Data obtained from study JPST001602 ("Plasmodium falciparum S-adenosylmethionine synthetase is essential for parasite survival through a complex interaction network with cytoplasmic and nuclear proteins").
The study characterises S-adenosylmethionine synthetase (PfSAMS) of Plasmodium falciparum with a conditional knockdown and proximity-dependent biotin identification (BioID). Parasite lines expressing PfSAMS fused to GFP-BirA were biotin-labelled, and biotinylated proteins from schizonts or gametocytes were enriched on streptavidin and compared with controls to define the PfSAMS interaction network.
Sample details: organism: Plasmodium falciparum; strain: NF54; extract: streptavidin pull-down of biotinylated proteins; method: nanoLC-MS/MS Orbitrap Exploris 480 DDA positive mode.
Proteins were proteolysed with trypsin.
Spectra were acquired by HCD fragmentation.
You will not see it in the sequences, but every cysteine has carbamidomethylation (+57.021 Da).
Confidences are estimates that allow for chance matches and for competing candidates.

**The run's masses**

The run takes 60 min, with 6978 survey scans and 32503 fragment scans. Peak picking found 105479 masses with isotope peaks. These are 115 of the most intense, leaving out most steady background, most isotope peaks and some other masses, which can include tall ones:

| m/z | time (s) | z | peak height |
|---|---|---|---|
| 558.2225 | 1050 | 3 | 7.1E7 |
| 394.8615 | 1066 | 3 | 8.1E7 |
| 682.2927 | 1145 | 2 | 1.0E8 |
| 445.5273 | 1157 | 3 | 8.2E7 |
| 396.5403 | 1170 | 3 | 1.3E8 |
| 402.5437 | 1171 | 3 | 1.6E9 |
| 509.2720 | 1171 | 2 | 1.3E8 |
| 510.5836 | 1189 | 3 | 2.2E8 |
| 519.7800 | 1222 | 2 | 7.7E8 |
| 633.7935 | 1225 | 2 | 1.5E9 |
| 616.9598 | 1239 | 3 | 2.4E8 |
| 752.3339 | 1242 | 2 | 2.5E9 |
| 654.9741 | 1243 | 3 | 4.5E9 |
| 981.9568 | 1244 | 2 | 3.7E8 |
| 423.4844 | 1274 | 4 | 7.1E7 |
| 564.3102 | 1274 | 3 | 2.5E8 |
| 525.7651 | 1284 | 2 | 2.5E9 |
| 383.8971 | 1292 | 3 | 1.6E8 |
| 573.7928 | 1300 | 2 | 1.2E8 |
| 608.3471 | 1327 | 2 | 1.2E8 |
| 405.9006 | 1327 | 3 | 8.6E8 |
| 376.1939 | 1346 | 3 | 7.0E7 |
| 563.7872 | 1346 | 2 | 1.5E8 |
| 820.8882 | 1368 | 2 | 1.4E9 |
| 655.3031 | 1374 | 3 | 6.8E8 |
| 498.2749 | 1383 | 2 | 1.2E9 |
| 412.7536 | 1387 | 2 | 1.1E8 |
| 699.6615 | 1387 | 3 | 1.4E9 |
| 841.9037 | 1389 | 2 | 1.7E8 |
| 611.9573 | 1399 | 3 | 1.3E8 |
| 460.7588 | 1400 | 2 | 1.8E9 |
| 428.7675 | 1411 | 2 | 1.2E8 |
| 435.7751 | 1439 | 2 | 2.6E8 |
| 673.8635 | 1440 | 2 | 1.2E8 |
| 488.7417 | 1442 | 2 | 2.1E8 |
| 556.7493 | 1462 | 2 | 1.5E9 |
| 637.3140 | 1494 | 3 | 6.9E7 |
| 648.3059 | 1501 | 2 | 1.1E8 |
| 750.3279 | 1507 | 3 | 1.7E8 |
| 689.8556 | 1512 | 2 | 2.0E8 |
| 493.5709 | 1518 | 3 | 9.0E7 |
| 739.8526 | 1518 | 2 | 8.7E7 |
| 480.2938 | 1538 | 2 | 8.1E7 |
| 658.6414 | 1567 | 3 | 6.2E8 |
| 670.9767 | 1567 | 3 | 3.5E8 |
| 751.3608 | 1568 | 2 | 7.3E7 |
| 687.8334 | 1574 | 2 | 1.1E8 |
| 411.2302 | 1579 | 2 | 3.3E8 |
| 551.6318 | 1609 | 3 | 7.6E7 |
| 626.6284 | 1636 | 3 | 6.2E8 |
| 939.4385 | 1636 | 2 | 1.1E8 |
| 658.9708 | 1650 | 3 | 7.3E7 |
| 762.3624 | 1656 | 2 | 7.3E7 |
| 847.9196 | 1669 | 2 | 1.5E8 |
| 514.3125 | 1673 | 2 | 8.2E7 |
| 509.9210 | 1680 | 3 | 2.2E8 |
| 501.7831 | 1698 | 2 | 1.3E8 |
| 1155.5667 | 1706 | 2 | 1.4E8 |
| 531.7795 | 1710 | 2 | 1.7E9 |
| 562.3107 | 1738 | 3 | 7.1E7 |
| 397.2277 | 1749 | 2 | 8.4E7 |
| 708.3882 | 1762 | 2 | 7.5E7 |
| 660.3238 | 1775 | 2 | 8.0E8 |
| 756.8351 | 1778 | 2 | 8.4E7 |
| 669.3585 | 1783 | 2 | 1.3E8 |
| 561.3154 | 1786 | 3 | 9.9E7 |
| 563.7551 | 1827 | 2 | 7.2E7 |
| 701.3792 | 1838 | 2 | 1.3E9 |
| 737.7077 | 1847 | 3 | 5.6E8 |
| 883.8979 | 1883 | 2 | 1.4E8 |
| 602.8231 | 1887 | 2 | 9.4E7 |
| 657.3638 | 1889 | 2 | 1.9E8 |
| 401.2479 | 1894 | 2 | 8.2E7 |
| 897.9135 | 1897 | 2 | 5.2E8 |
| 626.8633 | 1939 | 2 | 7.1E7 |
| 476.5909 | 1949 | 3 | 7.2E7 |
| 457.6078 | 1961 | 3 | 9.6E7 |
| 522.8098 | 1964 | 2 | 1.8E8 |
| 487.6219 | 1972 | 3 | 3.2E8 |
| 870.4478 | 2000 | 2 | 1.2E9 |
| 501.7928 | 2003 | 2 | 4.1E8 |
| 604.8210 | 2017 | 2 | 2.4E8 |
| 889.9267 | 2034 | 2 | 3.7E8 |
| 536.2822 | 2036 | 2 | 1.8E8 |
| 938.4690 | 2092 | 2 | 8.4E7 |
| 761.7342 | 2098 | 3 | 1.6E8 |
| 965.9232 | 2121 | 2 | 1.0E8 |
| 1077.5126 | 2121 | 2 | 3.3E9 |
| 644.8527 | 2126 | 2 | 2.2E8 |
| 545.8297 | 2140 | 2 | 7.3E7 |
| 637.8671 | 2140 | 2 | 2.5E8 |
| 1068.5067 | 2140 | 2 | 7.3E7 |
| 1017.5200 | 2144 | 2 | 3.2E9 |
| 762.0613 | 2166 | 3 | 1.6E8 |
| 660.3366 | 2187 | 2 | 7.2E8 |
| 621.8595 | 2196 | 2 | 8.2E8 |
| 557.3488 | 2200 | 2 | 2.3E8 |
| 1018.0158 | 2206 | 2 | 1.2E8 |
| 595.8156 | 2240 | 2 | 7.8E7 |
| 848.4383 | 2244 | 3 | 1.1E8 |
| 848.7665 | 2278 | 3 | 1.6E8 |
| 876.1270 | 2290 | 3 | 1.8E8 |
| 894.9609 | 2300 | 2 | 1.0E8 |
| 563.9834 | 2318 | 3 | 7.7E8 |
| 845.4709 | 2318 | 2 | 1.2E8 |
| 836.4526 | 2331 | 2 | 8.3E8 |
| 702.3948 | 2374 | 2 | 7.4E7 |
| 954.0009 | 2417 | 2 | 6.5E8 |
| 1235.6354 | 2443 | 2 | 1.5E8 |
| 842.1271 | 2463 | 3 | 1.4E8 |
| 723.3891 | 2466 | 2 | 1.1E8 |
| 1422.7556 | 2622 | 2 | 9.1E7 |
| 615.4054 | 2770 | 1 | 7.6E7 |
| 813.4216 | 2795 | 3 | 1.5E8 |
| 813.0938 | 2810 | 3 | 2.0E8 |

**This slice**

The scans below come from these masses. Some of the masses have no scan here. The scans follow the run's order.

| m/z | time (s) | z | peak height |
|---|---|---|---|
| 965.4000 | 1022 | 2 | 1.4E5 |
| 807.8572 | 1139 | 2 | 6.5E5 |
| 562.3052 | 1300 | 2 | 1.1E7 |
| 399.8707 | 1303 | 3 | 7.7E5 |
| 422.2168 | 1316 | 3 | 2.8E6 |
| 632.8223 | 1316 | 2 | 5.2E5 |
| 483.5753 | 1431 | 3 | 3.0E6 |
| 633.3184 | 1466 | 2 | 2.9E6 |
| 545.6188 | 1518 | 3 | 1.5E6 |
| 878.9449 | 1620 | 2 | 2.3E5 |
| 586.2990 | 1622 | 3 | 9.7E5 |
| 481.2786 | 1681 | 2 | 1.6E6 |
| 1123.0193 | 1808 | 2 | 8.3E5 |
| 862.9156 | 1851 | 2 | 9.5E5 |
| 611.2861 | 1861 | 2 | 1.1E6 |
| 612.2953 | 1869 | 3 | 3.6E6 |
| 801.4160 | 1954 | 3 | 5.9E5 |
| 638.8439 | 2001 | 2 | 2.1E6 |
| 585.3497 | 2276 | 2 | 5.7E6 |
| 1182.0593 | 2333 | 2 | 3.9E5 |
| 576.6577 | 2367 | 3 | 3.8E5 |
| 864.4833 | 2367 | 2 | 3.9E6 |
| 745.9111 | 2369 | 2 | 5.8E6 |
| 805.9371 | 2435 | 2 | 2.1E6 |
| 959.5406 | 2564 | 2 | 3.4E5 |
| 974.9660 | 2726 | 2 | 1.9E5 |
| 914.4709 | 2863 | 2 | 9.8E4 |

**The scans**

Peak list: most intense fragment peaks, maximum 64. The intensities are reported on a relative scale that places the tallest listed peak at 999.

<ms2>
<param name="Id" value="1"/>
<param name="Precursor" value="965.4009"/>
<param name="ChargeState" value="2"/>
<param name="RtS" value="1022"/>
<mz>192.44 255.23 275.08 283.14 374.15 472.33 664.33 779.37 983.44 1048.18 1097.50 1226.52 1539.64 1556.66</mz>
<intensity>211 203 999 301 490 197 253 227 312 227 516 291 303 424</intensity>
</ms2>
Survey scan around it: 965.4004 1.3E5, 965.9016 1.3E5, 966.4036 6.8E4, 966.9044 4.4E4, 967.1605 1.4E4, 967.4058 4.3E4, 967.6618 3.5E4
Top candidate: NCVDTNENGFDNNTSTK [0.90]
Annotated peaks: b2 = 275.08; b3 = 374.15; y6 = 664.33; y7 = 779.37; y9 = 983.44; y10 = 1097.50; y11 = 1226.52; y14-NH3 = 1539.64; y14 = 1556.66

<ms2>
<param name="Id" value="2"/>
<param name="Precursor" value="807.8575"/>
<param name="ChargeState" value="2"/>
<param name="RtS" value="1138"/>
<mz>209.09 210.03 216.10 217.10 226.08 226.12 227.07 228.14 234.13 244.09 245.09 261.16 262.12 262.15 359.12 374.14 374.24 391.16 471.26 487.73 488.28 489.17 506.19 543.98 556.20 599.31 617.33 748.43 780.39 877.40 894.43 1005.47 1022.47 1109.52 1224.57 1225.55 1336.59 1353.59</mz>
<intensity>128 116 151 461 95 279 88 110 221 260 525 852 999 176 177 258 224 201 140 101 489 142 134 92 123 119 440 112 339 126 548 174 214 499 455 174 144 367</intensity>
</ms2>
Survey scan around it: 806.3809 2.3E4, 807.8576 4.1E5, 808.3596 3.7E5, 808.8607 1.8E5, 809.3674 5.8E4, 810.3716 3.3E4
Top candidate: FNEDSQNYENINK [0.99]
Annotated peaks: internal SQ = 216.10; internal NE-H2O = 226.08; internal NI = 228.14; a2 = 234.13; internal NE = 244.09; b2-NH3 = 245.09; y2 = 261.16; b2 = 262.12; internal NED = 359.12; b3-NH3 = 374.14; y3 = 374.24; b3 = 391.16; y4-NH3 = 471.26; y4 = 488.28; b4-NH3 = 489.17; b4 = 506.19; y5 = 617.33; y6 = 780.39; y7-NH3 = 877.40; y7 = 894.43; y8-NH3 = 1005.47; y9 = 1109.52; y10 = 1224.57; y11-NH3 = 1336.59; y11 = 1353.59

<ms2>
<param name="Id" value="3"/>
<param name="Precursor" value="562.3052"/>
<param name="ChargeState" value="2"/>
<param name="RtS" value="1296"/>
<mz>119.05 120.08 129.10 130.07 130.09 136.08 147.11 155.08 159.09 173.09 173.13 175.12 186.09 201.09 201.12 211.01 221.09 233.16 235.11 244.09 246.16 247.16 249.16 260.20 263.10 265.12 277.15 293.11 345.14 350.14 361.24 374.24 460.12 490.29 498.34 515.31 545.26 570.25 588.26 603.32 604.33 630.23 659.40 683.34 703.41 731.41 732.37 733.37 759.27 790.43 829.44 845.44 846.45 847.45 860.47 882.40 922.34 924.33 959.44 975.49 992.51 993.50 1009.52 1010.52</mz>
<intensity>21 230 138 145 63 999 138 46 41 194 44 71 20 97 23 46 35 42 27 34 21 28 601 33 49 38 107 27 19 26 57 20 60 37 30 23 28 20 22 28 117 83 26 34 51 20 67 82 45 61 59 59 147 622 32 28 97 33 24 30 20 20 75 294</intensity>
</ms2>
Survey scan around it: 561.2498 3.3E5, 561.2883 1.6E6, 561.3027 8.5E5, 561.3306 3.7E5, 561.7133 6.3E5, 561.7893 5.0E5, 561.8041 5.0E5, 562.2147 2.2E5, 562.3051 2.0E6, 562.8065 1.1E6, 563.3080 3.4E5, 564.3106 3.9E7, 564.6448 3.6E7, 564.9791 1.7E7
Top candidate: IYGSVNETLK [0.99]
Annotated peaks: y1-H2O = 129.10; y1-NH3 = 130.09; imm. Y = 136.08; y1 = 147.11; internal YG = 221.09; internal NE = 244.09; a2 = 249.16; y2 = 260.20; b2 = 277.15; internal NET = 345.14; y3 = 361.24; y4 = 490.29; y5 = 604.33; y6 = 703.41; y7 = 790.43; y8-H2O = 829.44; y8 = 847.45; y9-H2O = 992.51; y9 = 1010.52

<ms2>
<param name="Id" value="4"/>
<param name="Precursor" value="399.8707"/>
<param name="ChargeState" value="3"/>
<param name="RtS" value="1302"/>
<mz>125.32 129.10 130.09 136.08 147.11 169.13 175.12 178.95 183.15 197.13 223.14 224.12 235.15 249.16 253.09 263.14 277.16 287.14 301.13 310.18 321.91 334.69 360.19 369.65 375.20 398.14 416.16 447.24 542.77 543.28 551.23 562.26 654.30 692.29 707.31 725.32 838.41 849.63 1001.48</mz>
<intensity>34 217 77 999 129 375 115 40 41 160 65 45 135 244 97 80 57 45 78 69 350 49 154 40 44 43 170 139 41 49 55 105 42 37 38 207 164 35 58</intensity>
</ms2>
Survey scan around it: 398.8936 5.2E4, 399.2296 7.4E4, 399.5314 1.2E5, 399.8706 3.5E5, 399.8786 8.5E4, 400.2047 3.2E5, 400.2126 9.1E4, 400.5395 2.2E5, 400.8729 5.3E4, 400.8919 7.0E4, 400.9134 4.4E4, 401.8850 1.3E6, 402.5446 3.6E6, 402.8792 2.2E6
Top candidate: PVYIYDHYK [0.99]
Annotated peaks: y1-H2O = 129.10; y1-NH3 = 130.09; imm. Y = 136.08; y1 = 147.11; a2 = 169.13; b2 = 197.13; y3^2+ = 224.12; internal VY-CO = 235.15; internal YI-CO = 249.16; internal DH = 253.09; internal VY = 263.14; internal YI = 277.16; internal HY = 301.13; y2 = 310.18; b3 = 360.19; internal YDH = 416.16; y3 = 447.24; y4 = 562.26; y5-H2O = 707.31; y5 = 725.32; y6 = 838.41; y7 = 1001.48

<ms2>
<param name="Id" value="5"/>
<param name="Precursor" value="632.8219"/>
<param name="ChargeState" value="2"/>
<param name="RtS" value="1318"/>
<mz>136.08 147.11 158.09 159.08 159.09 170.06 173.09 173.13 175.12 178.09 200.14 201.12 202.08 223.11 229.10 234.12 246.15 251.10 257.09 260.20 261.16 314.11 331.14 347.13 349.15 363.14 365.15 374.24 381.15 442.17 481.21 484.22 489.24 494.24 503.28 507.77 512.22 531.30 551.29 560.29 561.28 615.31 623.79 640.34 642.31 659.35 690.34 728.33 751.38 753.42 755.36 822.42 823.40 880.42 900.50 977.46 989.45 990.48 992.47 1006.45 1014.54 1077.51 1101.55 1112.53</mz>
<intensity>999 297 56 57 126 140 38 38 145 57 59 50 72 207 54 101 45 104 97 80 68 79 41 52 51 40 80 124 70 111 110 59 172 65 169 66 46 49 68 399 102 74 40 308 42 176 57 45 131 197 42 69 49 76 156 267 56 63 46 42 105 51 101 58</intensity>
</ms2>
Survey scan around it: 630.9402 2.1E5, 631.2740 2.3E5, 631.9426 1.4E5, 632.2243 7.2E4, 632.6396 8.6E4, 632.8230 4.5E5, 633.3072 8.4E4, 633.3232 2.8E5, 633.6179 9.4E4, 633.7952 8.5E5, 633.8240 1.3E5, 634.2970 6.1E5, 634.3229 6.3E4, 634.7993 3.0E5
Top candidate: YSNFIHENIK [0.99]
Annotated peaks: imm. Y = 136.08; y1 = 147.11; internal SN = 202.08; a2 = 223.11; b2 = 251.10; y2 = 260.20; internal FI = 261.16; internal SNF-H2O = 331.14; b3-H2O = 347.13; internal SNF = 349.15; internal HEN-H2O = 363.14; b3 = 365.15; y3 = 374.24; internal HEN = 381.15; a4 = 484.22; internal IHEN = 494.24; y4 = 503.28; y8^2+ = 507.77; b4 = 512.22; y9^2+ = 551.29; y5 = 640.34; y6 = 753.42; y7 = 900.50; y8 = 1014.54

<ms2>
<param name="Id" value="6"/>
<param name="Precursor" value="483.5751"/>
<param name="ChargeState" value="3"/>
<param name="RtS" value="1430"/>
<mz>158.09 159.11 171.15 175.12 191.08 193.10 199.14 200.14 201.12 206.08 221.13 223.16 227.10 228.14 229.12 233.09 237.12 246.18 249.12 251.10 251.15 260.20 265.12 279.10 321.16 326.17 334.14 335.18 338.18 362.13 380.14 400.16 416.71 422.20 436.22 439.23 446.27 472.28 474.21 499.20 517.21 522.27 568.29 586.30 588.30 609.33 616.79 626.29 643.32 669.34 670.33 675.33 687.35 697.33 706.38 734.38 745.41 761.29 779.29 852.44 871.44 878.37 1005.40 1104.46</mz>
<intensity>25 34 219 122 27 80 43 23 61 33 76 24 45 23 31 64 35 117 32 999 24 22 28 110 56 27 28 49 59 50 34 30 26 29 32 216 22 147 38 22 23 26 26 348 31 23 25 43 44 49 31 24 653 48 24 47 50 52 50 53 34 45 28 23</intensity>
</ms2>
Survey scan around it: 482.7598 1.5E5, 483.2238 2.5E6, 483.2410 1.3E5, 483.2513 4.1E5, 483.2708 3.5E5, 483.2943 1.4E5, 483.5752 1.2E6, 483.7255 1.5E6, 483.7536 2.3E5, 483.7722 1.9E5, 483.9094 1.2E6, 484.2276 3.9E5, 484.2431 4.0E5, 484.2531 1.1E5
Top candidate: VVESYHFDPEVK [0.90]
Annotated peaks: a2 = 171.15; b2 = 199.14; y2 = 246.18; y7^2+ = 436.22; y4 = 472.28; y10-H2O^2+ = 616.79; y11^2+ = 675.33; b6-H2O = 697.33; y6 = 734.38; y7 = 871.44

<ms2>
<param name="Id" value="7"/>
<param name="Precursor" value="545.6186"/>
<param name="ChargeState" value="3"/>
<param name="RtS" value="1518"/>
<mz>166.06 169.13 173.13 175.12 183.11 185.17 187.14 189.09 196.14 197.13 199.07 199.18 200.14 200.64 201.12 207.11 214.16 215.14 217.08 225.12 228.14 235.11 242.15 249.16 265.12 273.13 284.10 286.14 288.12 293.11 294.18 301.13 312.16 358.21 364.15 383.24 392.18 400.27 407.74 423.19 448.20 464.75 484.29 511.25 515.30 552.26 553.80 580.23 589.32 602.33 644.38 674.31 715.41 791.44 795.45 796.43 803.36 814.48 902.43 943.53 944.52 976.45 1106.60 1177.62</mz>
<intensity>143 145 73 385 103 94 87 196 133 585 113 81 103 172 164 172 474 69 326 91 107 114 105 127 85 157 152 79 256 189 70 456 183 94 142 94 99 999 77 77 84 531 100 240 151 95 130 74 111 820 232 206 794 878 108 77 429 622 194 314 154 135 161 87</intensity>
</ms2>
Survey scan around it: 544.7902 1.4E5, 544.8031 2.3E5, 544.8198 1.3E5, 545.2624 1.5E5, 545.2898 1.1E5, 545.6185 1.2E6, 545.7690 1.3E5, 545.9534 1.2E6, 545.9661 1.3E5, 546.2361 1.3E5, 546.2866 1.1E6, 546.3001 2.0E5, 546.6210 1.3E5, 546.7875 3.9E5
Top candidate: QISEAYEVLSDPKR [0.99]
Annotated peaks: internal IS-CO = 173.13; y1 = 175.12; internal IS-H2O = 183.11; internal SE-CO = 189.09; internal SE-H2O = 199.07; y3^2+ = 200.64; internal IS = 201.12; internal AY-CO = 207.11; a2 = 214.16; internal SE = 217.08; b2-NH3 = 225.12; internal AY = 235.11; b2 = 242.15; internal YE-CO = 265.12; internal SEA = 288.12; internal YE = 293.11; b3-NH3 = 312.16; y6^2+ = 358.21; internal EAY = 364.15; y3-NH3 = 383.24; internal YEV = 392.18; y3 = 400.27; y7^2+ = 407.74; b5-H2O = 511.25; y4 = 515.30; y9^2+ = 553.80; y10^2+ = 589.32; y5 = 602.33; b6-H2O = 674.31; y6 = 715.41; b7-H2O = 803.36; y7 = 814.48; b8-H2O = 902.43; y8 = 943.53; y9 = 1106.60; y10 = 1177.62

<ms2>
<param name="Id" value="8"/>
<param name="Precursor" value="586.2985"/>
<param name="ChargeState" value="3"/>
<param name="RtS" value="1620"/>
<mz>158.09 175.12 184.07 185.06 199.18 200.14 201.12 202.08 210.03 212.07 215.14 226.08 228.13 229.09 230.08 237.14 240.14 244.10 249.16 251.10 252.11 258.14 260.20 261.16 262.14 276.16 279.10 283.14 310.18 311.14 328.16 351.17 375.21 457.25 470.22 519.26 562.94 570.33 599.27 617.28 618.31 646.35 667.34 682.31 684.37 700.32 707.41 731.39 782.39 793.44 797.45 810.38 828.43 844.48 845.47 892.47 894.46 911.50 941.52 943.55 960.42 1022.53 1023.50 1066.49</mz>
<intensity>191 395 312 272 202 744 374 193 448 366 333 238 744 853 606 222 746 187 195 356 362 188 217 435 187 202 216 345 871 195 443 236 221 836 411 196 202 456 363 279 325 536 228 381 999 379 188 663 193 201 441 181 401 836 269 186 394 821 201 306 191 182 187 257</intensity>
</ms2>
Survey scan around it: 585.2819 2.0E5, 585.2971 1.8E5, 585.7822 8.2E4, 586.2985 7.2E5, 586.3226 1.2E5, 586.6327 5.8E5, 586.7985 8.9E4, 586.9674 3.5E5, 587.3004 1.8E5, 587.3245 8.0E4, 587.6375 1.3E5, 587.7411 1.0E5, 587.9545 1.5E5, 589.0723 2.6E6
Top candidate: EKTEETQNLNLFYK [0.99]
Annotated peaks: b2-H2O = 240.14; b2 = 258.14; y2 = 310.18; y3 = 457.25; b4-H2O = 470.22; y4 = 570.33; b5-H2O = 599.27; b5 = 617.28; y5-NH3 = 667.34; y5 = 684.37; b6-H2O = 700.32; y6 = 797.45; y7-NH3 = 894.46; y7 = 911.50; b8 = 960.42; y8-NH3 = 1022.53

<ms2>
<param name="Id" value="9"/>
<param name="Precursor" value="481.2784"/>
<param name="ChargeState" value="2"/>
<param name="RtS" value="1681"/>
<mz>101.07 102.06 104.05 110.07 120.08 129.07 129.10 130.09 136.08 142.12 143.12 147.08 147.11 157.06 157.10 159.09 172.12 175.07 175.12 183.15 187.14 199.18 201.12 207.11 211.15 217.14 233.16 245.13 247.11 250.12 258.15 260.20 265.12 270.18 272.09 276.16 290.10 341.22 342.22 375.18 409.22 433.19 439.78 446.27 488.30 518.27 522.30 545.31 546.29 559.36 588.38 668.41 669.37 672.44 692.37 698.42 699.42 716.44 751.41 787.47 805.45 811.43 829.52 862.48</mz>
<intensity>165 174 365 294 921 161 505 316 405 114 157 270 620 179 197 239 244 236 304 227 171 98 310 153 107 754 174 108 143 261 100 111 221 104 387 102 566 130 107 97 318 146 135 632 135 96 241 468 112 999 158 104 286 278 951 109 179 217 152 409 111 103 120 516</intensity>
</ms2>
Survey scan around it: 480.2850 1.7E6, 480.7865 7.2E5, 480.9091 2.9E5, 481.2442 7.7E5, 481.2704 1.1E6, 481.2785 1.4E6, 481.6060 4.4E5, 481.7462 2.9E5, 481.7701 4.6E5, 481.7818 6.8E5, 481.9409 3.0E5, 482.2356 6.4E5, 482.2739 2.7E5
Top candidate: VGIFGNNIK [0.99]
Annotated peaks: imm. F = 120.08; a2 = 129.10; y1-NH3 = 130.09; y1 = 147.11; b2 = 157.10; y2 = 260.20; b3 = 270.18; internal FGNN = 433.19; y5 = 545.31; y6 = 692.37; y7 = 805.45; y8 = 862.48

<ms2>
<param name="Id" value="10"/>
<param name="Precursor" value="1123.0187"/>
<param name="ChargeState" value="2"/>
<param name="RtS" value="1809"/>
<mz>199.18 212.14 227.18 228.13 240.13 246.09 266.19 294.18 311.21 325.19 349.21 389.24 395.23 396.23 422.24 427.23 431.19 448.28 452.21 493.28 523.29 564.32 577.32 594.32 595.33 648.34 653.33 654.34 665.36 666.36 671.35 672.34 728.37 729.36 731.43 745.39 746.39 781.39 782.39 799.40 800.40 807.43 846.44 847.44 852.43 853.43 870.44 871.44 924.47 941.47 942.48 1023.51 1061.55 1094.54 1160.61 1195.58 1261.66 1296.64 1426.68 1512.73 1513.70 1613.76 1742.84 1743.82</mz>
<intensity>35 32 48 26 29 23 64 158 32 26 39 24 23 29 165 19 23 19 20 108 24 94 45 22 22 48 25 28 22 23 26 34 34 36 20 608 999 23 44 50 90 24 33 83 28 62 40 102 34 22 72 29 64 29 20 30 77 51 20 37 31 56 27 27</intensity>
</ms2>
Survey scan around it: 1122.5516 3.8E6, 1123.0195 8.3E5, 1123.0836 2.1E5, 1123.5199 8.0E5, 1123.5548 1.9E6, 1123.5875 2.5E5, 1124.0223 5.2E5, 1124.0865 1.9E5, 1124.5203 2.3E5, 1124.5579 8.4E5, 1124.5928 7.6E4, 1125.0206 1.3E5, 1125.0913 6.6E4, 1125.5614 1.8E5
Top candidate: GSINMETSETTATDMVEVTTK [0.90]
Annotated peaks: b3-H2O = 240.13; y3 = 349.21; y4 = 448.28; y5 = 577.32; y7 = 807.43; y9 = 1023.51; y10 = 1094.54; y11 = 1195.58; y12 = 1296.64; y14 = 1512.73; y15 = 1613.76
Likely interfering peptide: IIVSEDNNVTVTNDGATILEK/2 at m/z 1123.09, with b2 = 227.18; y3 = 389.24; y7 = 731.43; y10 = 1061.55; y12 = 1261.66

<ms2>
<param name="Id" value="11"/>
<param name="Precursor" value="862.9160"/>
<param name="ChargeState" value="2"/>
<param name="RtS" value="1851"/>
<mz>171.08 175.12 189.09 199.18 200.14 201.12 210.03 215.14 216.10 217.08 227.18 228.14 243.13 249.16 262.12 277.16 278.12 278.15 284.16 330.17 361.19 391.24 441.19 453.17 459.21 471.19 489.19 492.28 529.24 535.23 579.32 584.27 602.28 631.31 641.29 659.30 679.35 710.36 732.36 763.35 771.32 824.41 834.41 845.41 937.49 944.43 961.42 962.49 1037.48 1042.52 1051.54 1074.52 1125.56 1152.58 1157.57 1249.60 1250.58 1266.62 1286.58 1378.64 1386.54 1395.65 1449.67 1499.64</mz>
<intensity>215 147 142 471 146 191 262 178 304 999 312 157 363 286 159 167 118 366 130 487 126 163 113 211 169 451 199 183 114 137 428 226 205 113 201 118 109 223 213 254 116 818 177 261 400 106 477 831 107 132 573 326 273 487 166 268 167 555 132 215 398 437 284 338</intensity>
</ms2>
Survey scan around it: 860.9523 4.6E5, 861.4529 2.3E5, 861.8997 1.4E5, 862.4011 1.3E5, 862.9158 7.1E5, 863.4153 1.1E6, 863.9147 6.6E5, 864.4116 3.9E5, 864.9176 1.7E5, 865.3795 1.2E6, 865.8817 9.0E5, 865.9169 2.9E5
Top candidate: TDIENTNINMSTIMK [0.99]
Annotated peaks: a2 = 189.09; internal NI-CO = 200.14; internal TI = 215.14; internal NT = 216.10; b2 = 217.08; internal NI = 228.14; internal IE = 243.13; y2 = 278.15; b3 = 330.17; y3 = 391.24; b4-H2O = 441.19; b4 = 459.21; y4 = 492.28; y5 = 579.32; y6 = 710.36; b7-NH3 = 771.32; y7 = 824.41; y8 = 937.49; y9 = 1051.54; y10 = 1152.58; y11-NH3 = 1249.60; y11 = 1266.62; y12-NH3 = 1378.64; y12 = 1395.65

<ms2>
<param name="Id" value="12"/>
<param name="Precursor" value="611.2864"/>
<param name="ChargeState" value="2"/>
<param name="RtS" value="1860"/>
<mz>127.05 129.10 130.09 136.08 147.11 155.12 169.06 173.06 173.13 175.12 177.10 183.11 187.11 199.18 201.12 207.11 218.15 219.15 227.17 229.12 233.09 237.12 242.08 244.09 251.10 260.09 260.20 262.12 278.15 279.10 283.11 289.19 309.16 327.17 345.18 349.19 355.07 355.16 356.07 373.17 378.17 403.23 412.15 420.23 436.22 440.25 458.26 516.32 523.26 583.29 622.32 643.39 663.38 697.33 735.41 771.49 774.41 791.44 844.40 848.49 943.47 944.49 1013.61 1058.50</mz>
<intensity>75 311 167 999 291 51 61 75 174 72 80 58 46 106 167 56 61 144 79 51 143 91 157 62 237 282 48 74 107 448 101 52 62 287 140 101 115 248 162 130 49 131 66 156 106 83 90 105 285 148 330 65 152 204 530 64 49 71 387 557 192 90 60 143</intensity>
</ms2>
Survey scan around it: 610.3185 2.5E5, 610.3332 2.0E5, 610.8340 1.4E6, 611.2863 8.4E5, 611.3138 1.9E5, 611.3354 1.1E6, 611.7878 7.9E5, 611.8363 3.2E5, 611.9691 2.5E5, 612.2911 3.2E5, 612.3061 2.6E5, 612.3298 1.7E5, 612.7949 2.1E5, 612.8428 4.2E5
Top candidate: YDVFNYCLK [0.99]
Annotated peaks: y1-H2O = 129.10; y1-NH3 = 130.09; imm. Y = 136.08; y1 = 147.11; a2 = 251.10; y2 = 260.20; b2 = 279.10; b3 = 378.17; y3 = 420.23; y4 = 583.29; y5 = 697.33; y6 = 844.40; y7 = 943.47; y8 = 1058.50

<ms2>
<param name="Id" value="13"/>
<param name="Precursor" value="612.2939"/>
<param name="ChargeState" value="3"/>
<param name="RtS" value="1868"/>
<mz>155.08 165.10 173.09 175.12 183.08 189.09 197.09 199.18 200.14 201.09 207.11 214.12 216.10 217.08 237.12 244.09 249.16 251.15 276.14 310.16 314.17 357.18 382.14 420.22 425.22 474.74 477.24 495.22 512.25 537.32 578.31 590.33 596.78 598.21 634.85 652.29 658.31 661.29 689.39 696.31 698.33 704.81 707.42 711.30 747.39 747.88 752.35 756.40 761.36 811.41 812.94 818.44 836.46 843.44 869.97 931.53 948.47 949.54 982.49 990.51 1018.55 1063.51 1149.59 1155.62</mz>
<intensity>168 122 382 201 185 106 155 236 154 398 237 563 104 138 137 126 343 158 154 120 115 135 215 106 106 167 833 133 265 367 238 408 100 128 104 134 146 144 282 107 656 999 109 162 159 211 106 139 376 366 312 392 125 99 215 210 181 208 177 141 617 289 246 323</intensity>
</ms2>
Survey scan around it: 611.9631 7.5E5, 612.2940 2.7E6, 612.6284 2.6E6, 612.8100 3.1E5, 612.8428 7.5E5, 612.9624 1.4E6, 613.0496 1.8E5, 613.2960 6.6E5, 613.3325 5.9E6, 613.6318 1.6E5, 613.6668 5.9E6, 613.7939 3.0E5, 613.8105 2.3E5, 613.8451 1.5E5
Top candidate: EALLSEEDHLWSSYR [0.99]
Annotated peaks: a2 = 173.09; y1 = 175.12; b2-H2O = 183.08; b2 = 201.09; b3 = 314.17; internal EDH = 382.14; y3 = 425.22; y7^2+ = 474.74; y4-NH3 = 495.22; y4 = 512.25; y9^2+ = 596.78; y10-H2O^2+ = 652.29; y10^2+ = 661.29; y5 = 698.33; y11^2+ = 704.81; y12-H2O^2+ = 752.35; y12^2+ = 761.36; y6 = 811.41; y7 = 948.47; y8 = 1063.51

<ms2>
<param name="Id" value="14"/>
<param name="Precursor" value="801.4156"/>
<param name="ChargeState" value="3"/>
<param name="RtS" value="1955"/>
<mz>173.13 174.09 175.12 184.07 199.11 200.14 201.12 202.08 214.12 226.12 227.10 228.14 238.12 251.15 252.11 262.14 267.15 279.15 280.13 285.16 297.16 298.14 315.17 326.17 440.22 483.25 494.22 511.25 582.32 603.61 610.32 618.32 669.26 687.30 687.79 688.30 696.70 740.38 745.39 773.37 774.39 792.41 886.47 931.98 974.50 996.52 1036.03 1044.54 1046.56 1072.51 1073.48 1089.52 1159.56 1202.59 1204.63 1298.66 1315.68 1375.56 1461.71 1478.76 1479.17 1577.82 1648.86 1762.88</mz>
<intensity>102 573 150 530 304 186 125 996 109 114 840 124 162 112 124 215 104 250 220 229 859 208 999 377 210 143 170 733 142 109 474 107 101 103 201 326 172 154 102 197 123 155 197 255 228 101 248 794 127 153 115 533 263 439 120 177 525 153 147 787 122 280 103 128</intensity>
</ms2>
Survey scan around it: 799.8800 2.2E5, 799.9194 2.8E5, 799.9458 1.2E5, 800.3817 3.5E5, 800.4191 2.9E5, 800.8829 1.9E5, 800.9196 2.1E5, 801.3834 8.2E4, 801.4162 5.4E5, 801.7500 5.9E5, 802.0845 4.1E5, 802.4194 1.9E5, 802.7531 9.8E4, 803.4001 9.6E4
Top candidate: NSIPEVNAVYLIDNNKENIDK [0.99]
Annotated peaks: internal SI-CO = 173.13; a2 = 174.09; b2-H2O = 184.07; internal PE-CO = 199.11; internal NI-CO = 200.14; internal SI = 201.12; b2 = 202.08; internal VN = 214.12; internal PE = 227.10; internal NI = 228.14; y2 = 262.14; internal VNA = 285.16; b3-H2O = 297.16; b3-NH3 = 298.14; b3 = 315.17; internal PEV = 326.17; internal PEVN = 440.22; internal PEVNA = 511.25; internal PEVNAV = 610.32; y18^3+ = 696.70; y8 = 974.50; y18-NH3^2+ = 1036.03; y18^2+ = 1044.54; y9-NH3 = 1072.51; y9 = 1089.52; y10 = 1202.59; y11-NH3 = 1298.66; y11 = 1315.68; y12-NH3 = 1461.71; y12 = 1478.76; y13 = 1577.82; y14 = 1648.86; y15 = 1762.88

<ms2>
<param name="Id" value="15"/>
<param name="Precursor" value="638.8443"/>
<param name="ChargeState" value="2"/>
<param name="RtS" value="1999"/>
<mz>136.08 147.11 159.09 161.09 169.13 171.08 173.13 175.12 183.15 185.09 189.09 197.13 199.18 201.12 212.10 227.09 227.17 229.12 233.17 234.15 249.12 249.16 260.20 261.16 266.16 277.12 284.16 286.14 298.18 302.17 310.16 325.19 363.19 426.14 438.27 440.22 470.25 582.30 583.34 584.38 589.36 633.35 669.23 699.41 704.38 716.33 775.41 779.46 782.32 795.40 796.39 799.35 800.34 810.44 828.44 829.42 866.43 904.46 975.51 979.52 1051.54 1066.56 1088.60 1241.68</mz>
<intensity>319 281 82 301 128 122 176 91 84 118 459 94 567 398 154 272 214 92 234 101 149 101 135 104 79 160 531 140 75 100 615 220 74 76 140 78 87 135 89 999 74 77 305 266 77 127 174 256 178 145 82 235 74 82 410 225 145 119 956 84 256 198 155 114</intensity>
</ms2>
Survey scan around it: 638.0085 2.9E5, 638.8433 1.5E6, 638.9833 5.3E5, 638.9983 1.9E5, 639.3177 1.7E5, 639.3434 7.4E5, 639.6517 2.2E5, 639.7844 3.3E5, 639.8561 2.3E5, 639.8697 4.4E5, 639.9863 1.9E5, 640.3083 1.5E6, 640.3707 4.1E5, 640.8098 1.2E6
Top candidate: TSIFEDPNLLK [0.99]
Annotated peaks: y1 = 147.11; a2 = 161.09; b2-H2O = 171.08; b2 = 189.09; y2 = 260.20; b3-H2O = 284.16; b3 = 302.17; internal PNL = 325.19; internal PNLL = 438.27; y5 = 584.38; y6 = 699.41; y7-H2O = 810.44; y7 = 828.44; y8 = 975.51; y9 = 1088.60

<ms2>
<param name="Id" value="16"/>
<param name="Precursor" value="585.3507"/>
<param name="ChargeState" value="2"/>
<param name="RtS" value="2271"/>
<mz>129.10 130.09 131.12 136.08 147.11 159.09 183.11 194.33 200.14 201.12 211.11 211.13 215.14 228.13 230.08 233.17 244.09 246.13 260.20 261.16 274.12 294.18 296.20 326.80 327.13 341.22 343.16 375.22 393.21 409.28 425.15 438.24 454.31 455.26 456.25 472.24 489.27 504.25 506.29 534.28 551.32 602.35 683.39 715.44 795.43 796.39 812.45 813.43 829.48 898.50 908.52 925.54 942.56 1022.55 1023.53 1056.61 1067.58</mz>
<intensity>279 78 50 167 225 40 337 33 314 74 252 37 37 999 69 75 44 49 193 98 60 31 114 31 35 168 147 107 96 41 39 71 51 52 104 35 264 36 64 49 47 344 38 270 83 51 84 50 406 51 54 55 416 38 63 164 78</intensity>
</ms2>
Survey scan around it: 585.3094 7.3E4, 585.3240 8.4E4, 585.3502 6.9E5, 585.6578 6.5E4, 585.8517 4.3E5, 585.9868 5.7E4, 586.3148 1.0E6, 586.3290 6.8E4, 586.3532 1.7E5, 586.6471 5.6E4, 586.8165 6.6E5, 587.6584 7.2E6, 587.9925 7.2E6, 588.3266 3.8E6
Top candidate: LNLNLLNDLK [0.99]
Annotated peaks: y1-H2O = 129.10; y1-NH3 = 130.09; y1 = 147.11; a2 = 200.14; b2-NH3 = 211.11; b2 = 228.13; internal ND = 230.08; y2 = 260.20; b3 = 341.22; internal LND = 343.16; y3 = 375.22; b4-NH3 = 438.24; b4 = 455.26; internal LLND = 456.25; y4-NH3 = 472.24; y4 = 489.27; b5-NH3 = 551.32; y5 = 602.35; y6 = 715.44; y7-NH3 = 812.45; y7 = 829.48; y8-NH3 = 925.54; y8 = 942.56; y9 = 1056.61

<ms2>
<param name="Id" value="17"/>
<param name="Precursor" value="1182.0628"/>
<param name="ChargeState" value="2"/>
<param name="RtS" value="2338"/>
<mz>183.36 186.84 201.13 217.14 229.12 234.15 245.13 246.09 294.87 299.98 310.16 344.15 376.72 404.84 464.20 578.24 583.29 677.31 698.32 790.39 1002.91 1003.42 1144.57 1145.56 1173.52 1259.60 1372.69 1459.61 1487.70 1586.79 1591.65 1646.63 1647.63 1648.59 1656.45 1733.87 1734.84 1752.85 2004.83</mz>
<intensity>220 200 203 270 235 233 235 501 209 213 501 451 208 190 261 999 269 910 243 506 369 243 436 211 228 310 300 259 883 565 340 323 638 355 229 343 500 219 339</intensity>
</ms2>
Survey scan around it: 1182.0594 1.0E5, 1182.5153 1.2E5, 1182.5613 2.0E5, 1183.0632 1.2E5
Top candidate: VEDAGSAFVDLDK[+226.0776]IVNDDSK [0.90]
Annotated peaks: a2 = 201.13; b2 = 229.12; y2 = 234.15; b3 = 344.15; y4 = 464.20; y5 = 578.24; y6 = 677.31; internal DLDK[+226.0776] = 698.32; y7 = 790.39; y8 = 1144.57; y9 = 1259.60; y10 = 1372.69; y11 = 1487.70; y12 = 1586.79; y13 = 1733.87

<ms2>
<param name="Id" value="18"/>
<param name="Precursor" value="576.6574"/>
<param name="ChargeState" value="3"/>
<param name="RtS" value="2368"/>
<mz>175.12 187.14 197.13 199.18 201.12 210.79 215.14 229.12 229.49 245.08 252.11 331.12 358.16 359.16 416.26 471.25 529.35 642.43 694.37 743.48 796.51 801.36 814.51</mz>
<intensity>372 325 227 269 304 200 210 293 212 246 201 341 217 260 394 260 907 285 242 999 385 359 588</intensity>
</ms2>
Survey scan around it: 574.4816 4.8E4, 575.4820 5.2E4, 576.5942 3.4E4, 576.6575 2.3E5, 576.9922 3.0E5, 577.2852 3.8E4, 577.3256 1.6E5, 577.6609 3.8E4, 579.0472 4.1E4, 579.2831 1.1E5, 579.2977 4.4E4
Top candidate: LDEISENLATIIIQR [0.99]
Annotated peaks: y1 = 175.12; a2 = 201.12; b2 = 229.12; internal DE = 245.08; internal SEN = 331.12; b3 = 358.16; y3 = 416.26; b4 = 471.25; y4 = 529.35; y5 = 642.43; y6 = 743.48; y7-H2O = 796.51; b7 = 801.36; y7 = 814.51

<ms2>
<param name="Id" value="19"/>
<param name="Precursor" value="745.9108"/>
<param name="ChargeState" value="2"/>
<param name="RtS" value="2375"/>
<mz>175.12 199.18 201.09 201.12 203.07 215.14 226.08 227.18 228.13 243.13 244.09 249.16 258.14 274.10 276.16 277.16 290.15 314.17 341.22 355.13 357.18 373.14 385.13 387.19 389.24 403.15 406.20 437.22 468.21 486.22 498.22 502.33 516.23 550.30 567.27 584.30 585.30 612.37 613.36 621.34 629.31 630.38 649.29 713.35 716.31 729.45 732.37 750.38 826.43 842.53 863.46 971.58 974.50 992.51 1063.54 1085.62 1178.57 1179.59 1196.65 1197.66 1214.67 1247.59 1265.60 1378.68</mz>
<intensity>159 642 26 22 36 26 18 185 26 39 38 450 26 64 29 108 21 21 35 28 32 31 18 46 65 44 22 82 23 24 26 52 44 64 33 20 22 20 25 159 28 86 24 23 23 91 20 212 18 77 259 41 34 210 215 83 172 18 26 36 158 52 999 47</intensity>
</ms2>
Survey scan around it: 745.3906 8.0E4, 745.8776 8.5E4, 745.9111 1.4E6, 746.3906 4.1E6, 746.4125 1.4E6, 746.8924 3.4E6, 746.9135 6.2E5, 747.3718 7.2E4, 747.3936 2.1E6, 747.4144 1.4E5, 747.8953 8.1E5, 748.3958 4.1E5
Top candidate: YIENELVQILEK [0.99]
Annotated peaks: a2 = 249.16; y2-H2O = 258.14; y2 = 276.16; b2 = 277.16; internal LVQ = 341.22; internal ENE-H2O = 355.13; internal IEN = 357.18; internal ENE = 373.14; y3 = 389.24; b3 = 406.20; internal IENE = 486.22; y4 = 502.33; y5-H2O = 612.37; y5-NH3 = 613.36; y5 = 630.38; b5 = 649.29; y6 = 729.45; y7 = 842.53; y8 = 971.58; y9 = 1085.62; y10-H2O = 1196.65; b10-H2O = 1197.66; y10 = 1214.67

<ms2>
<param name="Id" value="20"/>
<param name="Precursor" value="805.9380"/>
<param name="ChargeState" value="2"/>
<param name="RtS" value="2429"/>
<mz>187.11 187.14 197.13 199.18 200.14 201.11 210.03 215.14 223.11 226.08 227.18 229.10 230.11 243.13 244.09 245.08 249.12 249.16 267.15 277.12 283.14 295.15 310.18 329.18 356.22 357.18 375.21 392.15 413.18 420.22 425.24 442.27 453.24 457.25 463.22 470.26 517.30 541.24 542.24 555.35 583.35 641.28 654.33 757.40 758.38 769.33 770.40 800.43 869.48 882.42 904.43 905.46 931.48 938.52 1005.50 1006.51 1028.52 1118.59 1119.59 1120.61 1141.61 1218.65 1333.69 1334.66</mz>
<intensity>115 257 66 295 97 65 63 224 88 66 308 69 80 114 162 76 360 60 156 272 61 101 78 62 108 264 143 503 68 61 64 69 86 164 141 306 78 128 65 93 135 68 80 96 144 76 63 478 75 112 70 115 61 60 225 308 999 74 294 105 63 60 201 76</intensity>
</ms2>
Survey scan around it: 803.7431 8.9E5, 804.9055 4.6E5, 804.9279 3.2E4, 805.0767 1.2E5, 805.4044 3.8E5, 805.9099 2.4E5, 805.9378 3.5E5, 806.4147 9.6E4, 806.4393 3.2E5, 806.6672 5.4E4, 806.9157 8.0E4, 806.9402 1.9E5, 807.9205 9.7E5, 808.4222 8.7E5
Top candidate: LLENIPMPWEQIK [0.99]
Annotated peaks: a2 = 199.18; b2 = 227.18; b3 = 356.22; internal LEN = 357.18; b4-NH3 = 453.24; b4 = 470.26; y4 = 517.30; internal PWEQ = 541.24; a5 = 555.35; b5 = 583.35; internal PMPWE = 641.28; internal PWEQI = 654.33; internal PMPWEQ = 769.33; y6 = 800.43; y7 = 931.48; y8 = 1028.52; y9 = 1141.61; b11-NH3 = 1334.66
Likely interfering peptide: FEDVLTFSNVFYK/2 at m/z 804.91, with b2 = 277.12; y2 = 310.18; b3 = 392.15; y3 = 457.25; y8 = 1005.50; y9 = 1118.59

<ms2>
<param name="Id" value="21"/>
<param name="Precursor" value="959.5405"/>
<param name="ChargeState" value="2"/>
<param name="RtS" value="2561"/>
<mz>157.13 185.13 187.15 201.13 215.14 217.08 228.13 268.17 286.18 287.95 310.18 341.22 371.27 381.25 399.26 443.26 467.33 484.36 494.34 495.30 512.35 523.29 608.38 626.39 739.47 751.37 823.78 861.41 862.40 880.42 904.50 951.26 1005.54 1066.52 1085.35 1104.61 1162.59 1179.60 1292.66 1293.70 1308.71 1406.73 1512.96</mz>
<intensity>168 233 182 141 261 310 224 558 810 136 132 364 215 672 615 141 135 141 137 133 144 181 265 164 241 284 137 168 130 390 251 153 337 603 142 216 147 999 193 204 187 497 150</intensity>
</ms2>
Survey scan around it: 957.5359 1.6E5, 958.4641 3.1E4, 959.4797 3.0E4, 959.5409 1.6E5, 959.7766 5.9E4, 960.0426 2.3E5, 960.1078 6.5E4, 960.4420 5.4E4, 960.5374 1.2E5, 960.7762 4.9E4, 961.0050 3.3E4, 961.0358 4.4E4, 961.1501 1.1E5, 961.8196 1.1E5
Top candidate: ALTLINILSVENNNVYK [0.99]
Annotated peaks: a2 = 157.13; b2 = 185.13; internal LT-CO = 187.15; internal LS = 201.13; internal LT = 215.14; internal IN = 228.13; b3-H2O = 268.17; b3 = 286.18; y2 = 310.18; internal LIN = 341.22; a4 = 371.27; b4-H2O = 381.25; b4 = 399.26; b5-H2O = 494.34; b5 = 512.35; y4 = 523.29; b6-H2O = 608.38; b6 = 626.39; b7 = 739.47; y6 = 751.37; y7-H2O = 862.40; y7 = 880.42; y9 = 1066.52; y10-NH3 = 1162.59; y10 = 1179.60; y12 = 1406.73

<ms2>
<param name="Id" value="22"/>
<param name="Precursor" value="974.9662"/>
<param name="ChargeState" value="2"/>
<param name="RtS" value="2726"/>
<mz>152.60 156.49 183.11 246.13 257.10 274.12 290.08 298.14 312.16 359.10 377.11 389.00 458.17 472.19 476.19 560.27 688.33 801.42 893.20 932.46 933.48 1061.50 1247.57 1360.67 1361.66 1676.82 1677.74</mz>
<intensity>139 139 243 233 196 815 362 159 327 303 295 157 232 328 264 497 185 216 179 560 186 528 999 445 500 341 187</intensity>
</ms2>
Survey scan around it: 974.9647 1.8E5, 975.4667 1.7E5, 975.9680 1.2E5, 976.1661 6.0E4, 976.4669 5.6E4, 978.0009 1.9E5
Top candidate: LCESVIWEMLQSYYK [0.99]
Annotated peaks: a2 = 246.13; b2 = 274.12; internal CE = 290.08; internal CES-H2O = 359.10; internal CES = 377.11; b4-H2O = 472.19; y4 = 560.27; y5 = 688.33; y6 = 801.42; y7 = 932.46; y8 = 1061.50; y9 = 1247.57; y10 = 1360.67

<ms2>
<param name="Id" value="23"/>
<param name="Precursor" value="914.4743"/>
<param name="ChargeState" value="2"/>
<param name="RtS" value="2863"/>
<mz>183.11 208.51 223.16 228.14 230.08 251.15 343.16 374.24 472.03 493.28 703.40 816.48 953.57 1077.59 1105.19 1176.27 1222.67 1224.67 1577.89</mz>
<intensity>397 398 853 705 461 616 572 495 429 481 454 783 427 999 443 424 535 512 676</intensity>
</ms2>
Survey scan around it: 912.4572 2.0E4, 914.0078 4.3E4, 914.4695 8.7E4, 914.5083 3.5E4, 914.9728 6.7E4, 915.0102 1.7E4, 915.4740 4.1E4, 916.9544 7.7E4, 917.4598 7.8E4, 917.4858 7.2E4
Top candidate: LNDNFFNFLTDLNIK [0.98]
Annotated peaks: b2 = 228.14; internal ND = 230.08; b3 = 343.16; y3 = 374.24; y6 = 703.40; y7 = 816.48; y9 = 1077.59; y10 = 1224.67

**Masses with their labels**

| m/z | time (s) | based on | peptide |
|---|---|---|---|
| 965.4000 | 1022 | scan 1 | NCVDTNENGFDNNTSTK |
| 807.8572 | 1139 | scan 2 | FNEDSQNYENINK |
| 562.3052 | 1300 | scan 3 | IYGSVNETLK |
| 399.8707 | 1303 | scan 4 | PVYIYDHYK |
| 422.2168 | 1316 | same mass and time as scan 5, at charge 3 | YSNFIHENIK |
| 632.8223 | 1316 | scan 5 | YSNFIHENIK |
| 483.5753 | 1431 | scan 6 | VVESYHFDPEVK |
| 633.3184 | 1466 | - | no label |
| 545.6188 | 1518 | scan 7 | QISEAYEVLSDPKR |
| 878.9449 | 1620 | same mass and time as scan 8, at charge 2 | EKTEETQNLNLFYK |
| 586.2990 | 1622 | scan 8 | EKTEETQNLNLFYK |
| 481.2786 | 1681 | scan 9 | VGIFGNNIK |
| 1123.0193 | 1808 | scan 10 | GSINMETSETTATDMVEVTTK |
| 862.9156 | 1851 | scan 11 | TDIENTNINMSTIMK |
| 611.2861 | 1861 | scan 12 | YDVFNYCLK |
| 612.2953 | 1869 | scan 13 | EALLSEEDHLWSSYR |
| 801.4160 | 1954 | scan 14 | NSIPEVNAVYLIDNNKENIDK |
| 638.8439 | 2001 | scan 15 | TSIFEDPNLLK |
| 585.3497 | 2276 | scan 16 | LNLNLLNDLK |
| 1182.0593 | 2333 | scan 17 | VEDAGSAFVDLDK[+226.0776]IVNDDSK |
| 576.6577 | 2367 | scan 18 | LDEISENLATIIIQR |
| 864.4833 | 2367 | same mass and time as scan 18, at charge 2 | LDEISENLATIIIQR |
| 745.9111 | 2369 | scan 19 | YIENELVQILEK |
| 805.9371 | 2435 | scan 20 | LLENIPMPWEQIK |
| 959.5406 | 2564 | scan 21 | ALTLINILSVENNNVYK |
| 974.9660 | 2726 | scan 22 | LCESVIWEMLQSYYK |
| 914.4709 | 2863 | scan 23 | LNDNFFNFLTDLNIK |